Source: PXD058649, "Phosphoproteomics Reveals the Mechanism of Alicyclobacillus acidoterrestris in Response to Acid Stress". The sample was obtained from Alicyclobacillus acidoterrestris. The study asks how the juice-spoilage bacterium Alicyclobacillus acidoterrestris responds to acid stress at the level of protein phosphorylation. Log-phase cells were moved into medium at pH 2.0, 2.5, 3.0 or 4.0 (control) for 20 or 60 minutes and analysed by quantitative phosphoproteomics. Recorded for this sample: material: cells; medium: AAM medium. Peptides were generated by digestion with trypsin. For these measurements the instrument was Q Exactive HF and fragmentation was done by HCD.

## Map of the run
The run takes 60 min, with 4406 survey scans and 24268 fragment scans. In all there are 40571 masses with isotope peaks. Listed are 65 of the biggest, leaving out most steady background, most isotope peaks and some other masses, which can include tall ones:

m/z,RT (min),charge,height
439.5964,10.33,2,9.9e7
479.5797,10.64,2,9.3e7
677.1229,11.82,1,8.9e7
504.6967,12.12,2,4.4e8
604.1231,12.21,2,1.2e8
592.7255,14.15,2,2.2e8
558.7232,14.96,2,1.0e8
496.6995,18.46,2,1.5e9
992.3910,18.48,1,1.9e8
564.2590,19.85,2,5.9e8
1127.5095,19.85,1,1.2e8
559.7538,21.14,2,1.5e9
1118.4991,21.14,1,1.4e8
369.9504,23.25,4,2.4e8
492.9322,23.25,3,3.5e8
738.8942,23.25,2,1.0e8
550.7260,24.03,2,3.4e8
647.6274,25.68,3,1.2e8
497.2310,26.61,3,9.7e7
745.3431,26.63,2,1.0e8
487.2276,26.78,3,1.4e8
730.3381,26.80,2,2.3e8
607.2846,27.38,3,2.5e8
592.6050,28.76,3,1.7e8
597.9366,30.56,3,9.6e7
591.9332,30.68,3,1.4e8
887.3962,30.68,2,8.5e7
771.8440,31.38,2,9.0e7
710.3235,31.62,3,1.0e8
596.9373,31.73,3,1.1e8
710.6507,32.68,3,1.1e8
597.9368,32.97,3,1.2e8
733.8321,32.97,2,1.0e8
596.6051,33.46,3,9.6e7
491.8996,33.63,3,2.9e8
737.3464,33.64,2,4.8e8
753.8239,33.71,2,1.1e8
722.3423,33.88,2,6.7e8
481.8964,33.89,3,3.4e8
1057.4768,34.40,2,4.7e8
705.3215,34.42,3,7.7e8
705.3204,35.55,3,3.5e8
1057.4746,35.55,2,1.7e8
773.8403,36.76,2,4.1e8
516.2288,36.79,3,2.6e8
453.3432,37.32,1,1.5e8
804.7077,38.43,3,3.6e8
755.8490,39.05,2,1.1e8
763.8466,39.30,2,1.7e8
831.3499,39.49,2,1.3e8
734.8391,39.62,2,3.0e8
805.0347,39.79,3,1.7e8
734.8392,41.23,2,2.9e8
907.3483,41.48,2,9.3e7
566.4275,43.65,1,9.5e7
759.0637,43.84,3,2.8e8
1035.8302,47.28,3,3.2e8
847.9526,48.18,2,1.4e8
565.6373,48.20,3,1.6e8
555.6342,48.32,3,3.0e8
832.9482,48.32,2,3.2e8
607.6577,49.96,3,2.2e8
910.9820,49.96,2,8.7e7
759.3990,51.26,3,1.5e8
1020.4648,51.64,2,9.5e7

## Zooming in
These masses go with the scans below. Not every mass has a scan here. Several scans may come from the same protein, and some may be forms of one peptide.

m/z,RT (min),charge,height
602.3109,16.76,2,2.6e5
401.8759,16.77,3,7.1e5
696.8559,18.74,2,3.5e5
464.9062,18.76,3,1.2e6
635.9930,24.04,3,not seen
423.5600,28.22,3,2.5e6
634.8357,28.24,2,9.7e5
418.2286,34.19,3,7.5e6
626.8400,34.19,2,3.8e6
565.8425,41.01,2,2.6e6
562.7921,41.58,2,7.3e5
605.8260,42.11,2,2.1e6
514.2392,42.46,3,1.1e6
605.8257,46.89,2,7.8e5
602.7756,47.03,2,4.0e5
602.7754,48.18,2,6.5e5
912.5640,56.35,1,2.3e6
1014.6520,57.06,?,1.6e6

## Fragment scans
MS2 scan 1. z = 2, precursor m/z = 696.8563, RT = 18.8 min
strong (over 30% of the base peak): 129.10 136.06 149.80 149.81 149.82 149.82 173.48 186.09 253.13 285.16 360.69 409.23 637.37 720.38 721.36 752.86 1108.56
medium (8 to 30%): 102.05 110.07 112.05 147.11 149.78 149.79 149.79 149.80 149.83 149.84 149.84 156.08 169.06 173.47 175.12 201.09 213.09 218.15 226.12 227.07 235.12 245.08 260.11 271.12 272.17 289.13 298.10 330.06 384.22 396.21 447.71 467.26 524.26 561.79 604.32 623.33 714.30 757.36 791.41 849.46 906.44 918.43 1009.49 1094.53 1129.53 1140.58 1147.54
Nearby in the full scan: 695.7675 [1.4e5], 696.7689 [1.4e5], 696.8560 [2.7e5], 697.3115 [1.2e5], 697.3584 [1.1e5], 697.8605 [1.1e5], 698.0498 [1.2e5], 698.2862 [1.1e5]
Putative peptide: GQVVC[+57.0215]KPGSINPH [99%]
Protein: Elongation factor Tu (tuf, T0D867)
Fragment annotation:
y1: 156.08
y2: 253.13
y7: 721.36
y8: 849.46
y9: 1009.49
y10: 1108.56
y11²⁺: 604.32
b2: 186.09
b3: 285.16
b4: 384.22
b11: 1140.58
y2-H2O: 235.12
b2-NH3: 169.06
b11-H2O²⁺: 561.79
Imm-H: 110.07

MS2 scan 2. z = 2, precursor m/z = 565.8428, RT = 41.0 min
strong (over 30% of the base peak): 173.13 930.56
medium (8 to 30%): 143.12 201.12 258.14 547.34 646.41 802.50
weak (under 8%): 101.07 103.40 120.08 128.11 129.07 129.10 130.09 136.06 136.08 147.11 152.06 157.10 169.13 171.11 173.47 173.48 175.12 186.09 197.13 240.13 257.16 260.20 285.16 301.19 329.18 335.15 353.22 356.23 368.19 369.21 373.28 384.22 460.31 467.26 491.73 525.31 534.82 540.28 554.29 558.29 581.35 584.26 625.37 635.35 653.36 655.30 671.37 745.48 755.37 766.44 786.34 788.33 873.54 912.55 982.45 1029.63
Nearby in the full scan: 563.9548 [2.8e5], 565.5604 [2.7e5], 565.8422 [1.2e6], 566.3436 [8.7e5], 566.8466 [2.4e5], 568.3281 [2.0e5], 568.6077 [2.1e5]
Putative peptide: TVGAGVVSSIIK [99%]
Protein: Elongation factor Tu (tuf, T0D867)
Fragment annotation:
y1: 147.11
y2: 260.20
y3: 373.28
y4: 460.31
y5: 547.34
y6: 646.41
y7: 745.48
y8: 802.50
y9: 873.54
y10: 930.56
y11: 1029.63
b2: 201.12
b3: 258.14
b4: 329.18
b8: 671.37
y1-H2O: 129.10
y1-NH3: 130.09
y10-H2O: 912.55
b3-H2O: 240.13
b5-H2O: 368.19
b6-H2O: 467.26
b8-H2O: 653.36
a2: 173.13
a4: 301.19
int(GA-CO): 101.07
int(GA): 129.07
int(VG): 157.10
int(GAG): 186.09
int(VGAG): 285.16

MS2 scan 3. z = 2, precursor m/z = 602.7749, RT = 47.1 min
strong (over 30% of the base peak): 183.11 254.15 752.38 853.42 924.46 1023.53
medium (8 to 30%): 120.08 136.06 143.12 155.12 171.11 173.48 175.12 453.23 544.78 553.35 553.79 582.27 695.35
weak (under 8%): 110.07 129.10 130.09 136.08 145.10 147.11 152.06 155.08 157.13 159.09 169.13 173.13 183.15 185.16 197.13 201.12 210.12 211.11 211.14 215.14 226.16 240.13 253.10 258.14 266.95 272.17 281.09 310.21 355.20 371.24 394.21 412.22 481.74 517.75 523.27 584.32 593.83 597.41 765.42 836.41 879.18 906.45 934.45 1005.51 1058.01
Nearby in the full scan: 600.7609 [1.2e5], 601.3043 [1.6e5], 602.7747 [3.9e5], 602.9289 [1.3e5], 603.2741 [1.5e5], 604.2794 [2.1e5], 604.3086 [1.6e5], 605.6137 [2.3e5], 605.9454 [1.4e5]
Putative peptide: T[+79.9663]VATGIEMFR [99%]
Protein: Elongation factor Tu (tuf, T0D867)
Fragment annotation:
y1: 175.12
y3: 453.23
y4: 582.27
y5: 695.35
y6: 752.38
y7: 853.42
y8: 924.46
y9: 1023.53
b2: 281.09
y8-H2O: 906.45
y9-H2O: 1005.51
b2-H3PO4: 183.11
b3-H3PO4: 254.15
b4-H3PO4: 355.20
b5-H3PO4: 412.22
a2: 253.10
parent-H3PO4²⁺: 553.79
int(VA-CO): 143.12
int(VA): 171.11
Imm-F: 120.08

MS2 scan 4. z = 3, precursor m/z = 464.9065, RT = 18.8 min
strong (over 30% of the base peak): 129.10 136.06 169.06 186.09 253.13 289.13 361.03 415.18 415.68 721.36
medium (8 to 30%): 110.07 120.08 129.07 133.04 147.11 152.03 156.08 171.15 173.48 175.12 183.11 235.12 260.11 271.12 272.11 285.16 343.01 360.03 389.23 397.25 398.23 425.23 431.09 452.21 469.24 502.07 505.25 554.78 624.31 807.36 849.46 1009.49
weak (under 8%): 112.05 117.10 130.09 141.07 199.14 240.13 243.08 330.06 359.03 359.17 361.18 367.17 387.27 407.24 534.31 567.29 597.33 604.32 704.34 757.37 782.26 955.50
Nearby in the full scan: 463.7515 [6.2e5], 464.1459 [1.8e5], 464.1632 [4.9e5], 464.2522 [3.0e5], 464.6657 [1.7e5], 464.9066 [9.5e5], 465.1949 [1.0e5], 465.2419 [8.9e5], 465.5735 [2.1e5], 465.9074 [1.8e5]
Same neutral mass as scan 1, in a different charge state and at about the same time. The peaks in common include that scan's b2, b3, y1, y2, y7, y8, y9 and y11²⁺.
Putative peptide: GQVVC[+57.0215]KPGSINPH [99%]
Protein: Elongation factor Tu (tuf, T0D867)
Fragment annotation:
y1: 156.08
y2: 253.13
y3: 367.17
y5: 567.29
y6: 624.31
y7: 721.36
y7²⁺: 361.18
y8: 849.46
y8²⁺: 425.23
y9: 1009.49
y9²⁺: 505.25
y10²⁺: 554.78
y11²⁺: 604.32
b2: 186.09
b3: 285.16
y2-H2O: 235.12
y7-NH3: 704.34
b2-NH3: 169.06
int(VVC[+57.0215]): 359.17
int(PGSIN): 469.24
Imm-H: 110.07
Imm-C(cam): 133.04

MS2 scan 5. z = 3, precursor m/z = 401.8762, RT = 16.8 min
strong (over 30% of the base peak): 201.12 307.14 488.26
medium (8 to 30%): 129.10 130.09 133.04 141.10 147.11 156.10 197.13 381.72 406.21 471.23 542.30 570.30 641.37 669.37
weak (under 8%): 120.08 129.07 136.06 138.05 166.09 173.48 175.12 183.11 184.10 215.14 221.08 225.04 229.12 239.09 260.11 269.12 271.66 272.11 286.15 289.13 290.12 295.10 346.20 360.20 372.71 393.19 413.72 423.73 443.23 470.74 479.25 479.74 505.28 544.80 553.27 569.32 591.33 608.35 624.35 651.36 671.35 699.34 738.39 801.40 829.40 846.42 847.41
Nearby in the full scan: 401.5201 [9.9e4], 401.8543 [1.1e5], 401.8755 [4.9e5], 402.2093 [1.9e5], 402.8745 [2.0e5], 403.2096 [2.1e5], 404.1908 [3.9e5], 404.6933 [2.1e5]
Putative peptide: DIERGQVVC[+57.0215]K [99%]
Protein: Elongation factor Tu (tuf, T0D867)
Fragment annotation:
y1: 147.11
y2: 307.14
y3: 406.21
y4: 505.28
y7²⁺: 423.73
y8²⁺: 488.26
y9²⁺: 544.80
b2: 229.12
b6: 699.34
y1-H2O: 129.10
y1-NH3: 130.09
y2-H2O: 289.13
y2-NH3: 290.12
y8-H2O²⁺: 479.25
y8-NH3²⁺: 479.74
b5-H2O: 553.27
a2: 201.12
a6: 671.35
int(VC[+57.0215]): 260.11
int(ER): 286.15
int(ERGQ): 471.23
Imm-C(cam): 133.04

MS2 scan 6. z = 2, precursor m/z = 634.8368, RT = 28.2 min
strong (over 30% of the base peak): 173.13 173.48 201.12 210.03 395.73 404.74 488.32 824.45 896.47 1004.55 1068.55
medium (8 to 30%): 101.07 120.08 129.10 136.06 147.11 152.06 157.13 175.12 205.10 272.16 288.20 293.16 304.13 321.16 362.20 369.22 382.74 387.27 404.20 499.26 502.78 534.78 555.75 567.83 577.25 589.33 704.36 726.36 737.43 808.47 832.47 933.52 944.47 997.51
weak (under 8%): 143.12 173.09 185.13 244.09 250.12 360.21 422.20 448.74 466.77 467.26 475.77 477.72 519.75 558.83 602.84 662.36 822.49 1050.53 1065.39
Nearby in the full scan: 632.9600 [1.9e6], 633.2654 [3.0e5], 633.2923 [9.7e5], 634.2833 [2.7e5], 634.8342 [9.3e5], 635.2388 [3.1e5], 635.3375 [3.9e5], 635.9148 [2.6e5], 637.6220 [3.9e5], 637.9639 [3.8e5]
Putative peptide: TVATGIEM[+15.9949]FRK [99%]
Protein: Elongation factor Tu (tuf, T0D867)
Fragment annotation:
y1: 147.11
y5: 726.36
y7: 896.47
y7²⁺: 448.74
y8: 997.51
y8²⁺: 499.26
y9: 1068.55
y9²⁺: 534.78
b2: 201.12
b3: 272.16
y1-H2O: 129.10
y5-CH4SO: 662.36
y7-CH4SO: 832.47
y8-CH4SO: 933.52
y8-CH4SO²⁺: 467.26
y9-CH4SO: 1004.55
y9-H2O: 1050.53
y9-CH4SO²⁺: 502.78
a2: 173.13
parent-CH4SO²⁺: 602.84
Imm-F: 120.08

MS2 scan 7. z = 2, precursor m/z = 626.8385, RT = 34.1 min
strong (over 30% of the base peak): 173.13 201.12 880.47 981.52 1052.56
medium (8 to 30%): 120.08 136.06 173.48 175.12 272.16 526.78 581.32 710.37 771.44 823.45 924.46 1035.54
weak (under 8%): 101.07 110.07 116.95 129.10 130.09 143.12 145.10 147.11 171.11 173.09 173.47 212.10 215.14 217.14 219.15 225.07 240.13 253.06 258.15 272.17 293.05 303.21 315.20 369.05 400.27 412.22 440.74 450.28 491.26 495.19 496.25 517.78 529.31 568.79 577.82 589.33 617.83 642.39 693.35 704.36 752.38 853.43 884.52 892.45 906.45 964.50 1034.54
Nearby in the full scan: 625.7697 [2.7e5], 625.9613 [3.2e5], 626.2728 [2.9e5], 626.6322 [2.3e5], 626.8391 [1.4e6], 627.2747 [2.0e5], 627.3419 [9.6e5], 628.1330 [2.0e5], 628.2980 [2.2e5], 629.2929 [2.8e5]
Compared with scan 6, the neutral mass is about 16.00 Da lighter. Recurring here: scan 6's b2, b3 and y1. Moved by the same mass, divided by the ion's charge: scan 6's y5 to 710.37, y7 to 880.47, y7²⁺ to 440.74, y8 to 981.52, y8²⁺ to 491.26.
Putative peptide: TVATGIEMFRK [99%]
Protein: Elongation factor Tu (tuf, T0D867)
Fragment annotation:
y1: 147.11
y2: 303.21
y3: 450.28
y4: 581.32
y5: 710.37
y6: 823.45
y7: 880.47
y7²⁺: 440.74
y8: 981.52
y8²⁺: 491.26
y9: 1052.56
y9²⁺: 526.78
b2: 201.12
b3: 272.16
y1-H2O: 129.10
y1-NH3: 130.09
y8-NH3: 964.50
y9-H2O: 1034.54
y9-H2O²⁺: 517.78
a2: 173.13
parent-H2O²⁺: 617.83
int(VA-CO): 143.12
int(AT-CO): 145.10
int(VA): 171.11
int(AT): 173.09
Imm-F: 120.08

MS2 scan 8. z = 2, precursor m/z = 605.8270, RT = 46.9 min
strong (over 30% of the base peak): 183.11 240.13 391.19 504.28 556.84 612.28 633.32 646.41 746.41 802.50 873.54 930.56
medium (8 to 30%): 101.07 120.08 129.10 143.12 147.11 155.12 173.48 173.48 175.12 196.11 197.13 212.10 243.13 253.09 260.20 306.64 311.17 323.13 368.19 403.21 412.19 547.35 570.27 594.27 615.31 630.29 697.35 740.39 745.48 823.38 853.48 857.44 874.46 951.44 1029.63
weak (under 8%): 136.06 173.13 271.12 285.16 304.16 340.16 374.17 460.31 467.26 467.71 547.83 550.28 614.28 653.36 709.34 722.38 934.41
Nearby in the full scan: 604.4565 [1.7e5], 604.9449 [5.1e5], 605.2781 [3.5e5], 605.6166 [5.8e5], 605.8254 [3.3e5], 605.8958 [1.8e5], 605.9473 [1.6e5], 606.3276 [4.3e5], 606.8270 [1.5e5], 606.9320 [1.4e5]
Against scan 2, this peptide measures about 79.97 Da heavier. Shared peaks include that scan's y4, y5, y6, y7, y8, y9, y10 and y11.
Putative peptide: T[+79.9663]VGAGVVSSIIK [99%]
Protein: Elongation factor Tu (tuf, T0D867)
Fragment annotation:
y1: 147.11
y2: 260.20
y4: 460.31
y5: 547.35
y6: 646.41
y7: 745.48
y8: 802.50
y9: 873.54
y10: 930.56
y11: 1029.63
y1-H2O: 129.10
b2-H3PO4: 183.11
b3-H3PO4: 240.13
b4-H3PO4: 311.17
b5-H3PO4: 368.19
b6-H3PO4: 467.26
b8-H3PO4: 653.36
b9-H3PO4: 740.39
b10-H3PO4: 853.48
a2: 253.09
parent-H3PO4²⁺: 556.84
int(VGAG): 285.16

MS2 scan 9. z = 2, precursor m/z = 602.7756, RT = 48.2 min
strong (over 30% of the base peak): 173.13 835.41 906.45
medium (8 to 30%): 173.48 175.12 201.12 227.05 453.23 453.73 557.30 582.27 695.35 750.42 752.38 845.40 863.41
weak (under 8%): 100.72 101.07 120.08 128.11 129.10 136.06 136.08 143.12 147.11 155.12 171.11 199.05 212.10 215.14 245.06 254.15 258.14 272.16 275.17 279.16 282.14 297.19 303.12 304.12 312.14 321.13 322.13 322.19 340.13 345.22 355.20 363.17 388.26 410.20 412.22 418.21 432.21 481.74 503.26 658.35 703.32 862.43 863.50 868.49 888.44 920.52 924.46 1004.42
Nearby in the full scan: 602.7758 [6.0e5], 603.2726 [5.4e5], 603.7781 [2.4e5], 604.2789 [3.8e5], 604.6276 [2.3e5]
The same precursor as scan 3. A modification may sit on another residue here, which would move the fragments between the two sites. Recurring here: scan 3's y1, y3, y4, y5 and y6.
Putative peptide: TVAT[+79.9663]GIEMFR [99%]
Protein: Elongation factor Tu (tuf, T0D867)
Fragment annotation:
y1: 175.12
y2: 322.19
y3: 453.23
y4: 582.27
y5: 695.35
y6: 752.38
y8: 1004.42
b2: 201.12
b3: 272.16
y7-H3PO4: 835.41
y7-H3PO4²⁺: 418.21
y8-H3PO4: 906.45
y8-H3PO4²⁺: 453.73
y9-H3PO4²⁺: 503.26
b3-H2O: 254.15
b4-H3PO4: 355.20
b5-H3PO4: 412.22
a2: 173.13
int(VA-CO): 143.12
int(VA): 171.11
Imm-F: 120.08

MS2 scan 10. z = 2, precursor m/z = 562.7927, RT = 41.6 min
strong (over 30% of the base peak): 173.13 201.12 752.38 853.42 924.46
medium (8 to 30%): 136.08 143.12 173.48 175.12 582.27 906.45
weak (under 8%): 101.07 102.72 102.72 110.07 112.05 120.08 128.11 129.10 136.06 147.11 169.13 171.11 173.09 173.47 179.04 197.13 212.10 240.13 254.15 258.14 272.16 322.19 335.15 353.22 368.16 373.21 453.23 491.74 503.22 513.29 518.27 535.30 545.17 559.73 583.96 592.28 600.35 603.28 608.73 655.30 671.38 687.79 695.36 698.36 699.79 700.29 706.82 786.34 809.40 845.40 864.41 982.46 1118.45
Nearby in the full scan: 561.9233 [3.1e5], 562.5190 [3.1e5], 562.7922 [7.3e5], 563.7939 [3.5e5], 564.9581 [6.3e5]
Compared with scan 3, the neutral mass is about 79.96 Da lighter. Shared peaks include scan 3's y1, y3, y4, y5, y6, y7 and y8. Moved by the same mass: that scan's b2 to 201.12.
Putative peptide: TVATGIEMFR [99%]
Protein: Elongation factor Tu (tuf, T0D867)
Fragment annotation:
y1: 175.12
y2: 322.19
y3: 453.23
y4: 582.27
y5: 695.36
y6: 752.38
y7: 853.42
y8: 924.46
b2: 201.12
b3: 272.16
b4: 373.21
y8-H2O: 906.45
b3-H2O: 254.15
a2: 173.13
int(VA-CO): 143.12
int(VA): 171.11
int(AT): 173.09
Imm-F: 120.08

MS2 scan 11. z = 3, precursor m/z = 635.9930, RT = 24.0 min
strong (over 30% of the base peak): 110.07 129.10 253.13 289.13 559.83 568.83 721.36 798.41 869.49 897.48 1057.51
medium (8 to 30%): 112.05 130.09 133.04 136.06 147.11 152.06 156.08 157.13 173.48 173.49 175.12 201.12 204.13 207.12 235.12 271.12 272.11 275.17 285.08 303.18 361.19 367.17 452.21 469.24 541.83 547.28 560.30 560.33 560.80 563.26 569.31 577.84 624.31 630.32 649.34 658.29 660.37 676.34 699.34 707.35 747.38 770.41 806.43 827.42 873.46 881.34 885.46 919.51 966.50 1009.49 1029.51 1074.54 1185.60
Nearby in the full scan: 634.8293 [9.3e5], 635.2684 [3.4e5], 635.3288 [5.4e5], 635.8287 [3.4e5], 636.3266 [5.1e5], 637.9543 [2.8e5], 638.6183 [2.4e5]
Relative to scan 1, the neutral mass is about 513.26 Da heavier. Shared peaks include scan 1's y1, y2, y7 and y9. Moved by the same mass: scan 1's b2 to 699.34 (b6 here), b3 to 798.41 (b7 here), b4 to 897.48 (b8 here).
Putative peptide: DIERGQVVC[+57.0215]KPGSINPH [99%]
Protein: Elongation factor Tu (tuf, T0D867)
Fragment annotation:
y1: 156.08
y2: 253.13
y3: 367.17
y6: 624.31
y7: 721.36
y7²⁺: 361.19
y9: 1009.49
b6: 699.34
b7: 798.41
b8: 897.48
b9: 1057.51
b10: 1185.60
b15²⁺: 827.42
y2-H2O: 235.12
a2: 201.12
a7: 770.41
a8: 869.49
a9: 1029.51
parent-NH3³⁺: 630.32
int(PGSIN): 469.24
Imm-H: 110.07
Imm-C(cam): 133.04

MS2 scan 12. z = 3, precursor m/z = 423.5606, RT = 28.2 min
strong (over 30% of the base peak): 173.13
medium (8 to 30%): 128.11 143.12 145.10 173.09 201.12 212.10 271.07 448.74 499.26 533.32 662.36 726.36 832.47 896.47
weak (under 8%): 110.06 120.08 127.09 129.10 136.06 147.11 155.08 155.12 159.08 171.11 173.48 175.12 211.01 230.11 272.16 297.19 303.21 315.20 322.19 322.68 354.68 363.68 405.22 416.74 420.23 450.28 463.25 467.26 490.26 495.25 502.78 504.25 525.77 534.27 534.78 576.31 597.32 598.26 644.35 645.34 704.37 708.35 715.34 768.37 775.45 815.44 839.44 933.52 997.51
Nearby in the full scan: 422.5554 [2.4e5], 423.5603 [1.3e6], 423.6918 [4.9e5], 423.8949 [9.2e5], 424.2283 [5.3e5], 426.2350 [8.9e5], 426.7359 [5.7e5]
Same neutral mass as scan 6, at another charge and at about the same time. Recurring here: scan 6's b3, y1, y5, y7, y7²⁺, y8, y8²⁺ and y9²⁺.
Putative peptide: TVATGIEM[+15.9949]FRK [99%]
Protein: Elongation factor Tu (tuf, T0D867)
Fragment annotation:
y1: 147.11
y2: 303.21
y3: 450.28
y4: 597.32
y5: 726.36
y5²⁺: 363.68
y6: 839.44
y6²⁺: 420.23
y7: 896.47
y7²⁺: 448.74
y8: 997.51
y8²⁺: 499.26
y9²⁺: 534.78
b2: 201.12
b3: 272.16
y1-H2O: 129.10
y4-CH4SO: 533.32
y5-CH4SO: 662.36
y5-H2O: 708.35
y5-H2O²⁺: 354.68
y6-CH4SO: 775.45
y7-CH4SO: 832.47
y7-CH4SO²⁺: 416.74
y8-CH4SO: 933.52
y8-CH4SO²⁺: 467.26
y8-H2O²⁺: 490.26
y9-CH4SO²⁺: 502.78
y9-H2O²⁺: 525.77
a2: 173.13
int(VA-CO): 143.12
int(AT-CO): 145.10
int(AT-H2O): 155.08
int(TG): 159.08
int(VA): 171.11
int(AT): 173.09
int(ATG-H2O): 212.10
int(ATG): 230.11
Imm-F: 120.08

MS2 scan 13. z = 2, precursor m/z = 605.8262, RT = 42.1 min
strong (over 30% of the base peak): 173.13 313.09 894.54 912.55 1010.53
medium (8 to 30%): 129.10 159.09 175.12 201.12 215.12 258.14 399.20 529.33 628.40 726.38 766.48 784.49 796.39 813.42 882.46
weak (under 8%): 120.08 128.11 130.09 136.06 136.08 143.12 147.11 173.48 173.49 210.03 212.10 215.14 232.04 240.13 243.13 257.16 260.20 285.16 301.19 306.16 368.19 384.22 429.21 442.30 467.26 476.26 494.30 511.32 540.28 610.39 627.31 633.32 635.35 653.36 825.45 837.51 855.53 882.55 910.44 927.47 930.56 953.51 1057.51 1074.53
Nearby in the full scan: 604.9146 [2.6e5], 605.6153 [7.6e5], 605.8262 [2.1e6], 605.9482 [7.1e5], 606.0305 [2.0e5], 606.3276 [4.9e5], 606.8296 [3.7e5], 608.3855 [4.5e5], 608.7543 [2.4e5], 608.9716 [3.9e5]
Compared with scan 2, the neutral mass is about 79.97 Da heavier. The peaks in common include scan 2's b2, b3, y1 and y2. Moved by the same mass: scan 2's y4 to 540.28, y5 to 627.31, y6 to 726.38, y7 to 825.45, y8 to 882.46.
Putative peptide: TVGAGVVSS[+79.9663]IIK [95%]
Protein: Elongation factor Tu (tuf, T0D867)
Fragment annotation:
y1: 147.11
y2: 260.20
y4: 540.28
y5: 627.31
y6: 726.38
y7: 825.45
y8: 882.46
y9: 953.51
y10: 1010.53
b2: 201.12
b3: 258.14
y1-H2O: 129.10
y1-NH3: 130.09
y4-H3PO4: 442.30
y5-H3PO4: 529.33
y6-H3PO4: 628.40
y8-H3PO4: 784.49
y9-H3PO4: 855.53
y10-H3PO4: 912.55
b3-H2O: 240.13
b5-H2O: 368.19
b6-H2O: 467.26
b8-H2O: 653.36
a2: 173.13
int(VGAG): 285.16

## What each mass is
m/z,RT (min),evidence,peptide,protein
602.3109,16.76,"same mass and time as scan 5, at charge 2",DIERGQVVC[+57.0215]K,tuf
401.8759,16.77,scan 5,DIERGQVVC[+57.0215]K,tuf
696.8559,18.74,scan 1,GQVVC[+57.0215]KPGSINPH,tuf
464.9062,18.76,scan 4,GQVVC[+57.0215]KPGSINPH,tuf
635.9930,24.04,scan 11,DIERGQVVC[+57.0215]KPGSINPH,tuf
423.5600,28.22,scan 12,TVATGIEM[+15.9949]FRK,tuf
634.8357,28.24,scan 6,TVATGIEM[+15.9949]FRK,tuf
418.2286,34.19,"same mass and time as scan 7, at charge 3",TVATGIEMFRK,tuf
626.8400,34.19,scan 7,TVATGIEMFRK,tuf
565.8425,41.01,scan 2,TVGAGVVSSIIK,tuf
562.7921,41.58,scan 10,TVATGIEMFR,tuf
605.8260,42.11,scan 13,TVGAGVVSS[+79.9663]IIK,tuf
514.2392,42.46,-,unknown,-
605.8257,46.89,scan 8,T[+79.9663]VGAGVVSSIIK,tuf
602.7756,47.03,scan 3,T[+79.9663]VATGIEMFR,tuf
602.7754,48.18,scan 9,TVAT[+79.9663]GIEMFR,tuf
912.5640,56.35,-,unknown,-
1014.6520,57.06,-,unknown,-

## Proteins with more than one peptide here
- Scans 1, 2, 3, 4, 5, 6, 7, 8, 9, 10, 11, 12 and 13: 6 peptides of Elongation factor Tu (tuf, T0D867). These scans cover residues 255-265, 287-303 and 384-395 of its 395 residues.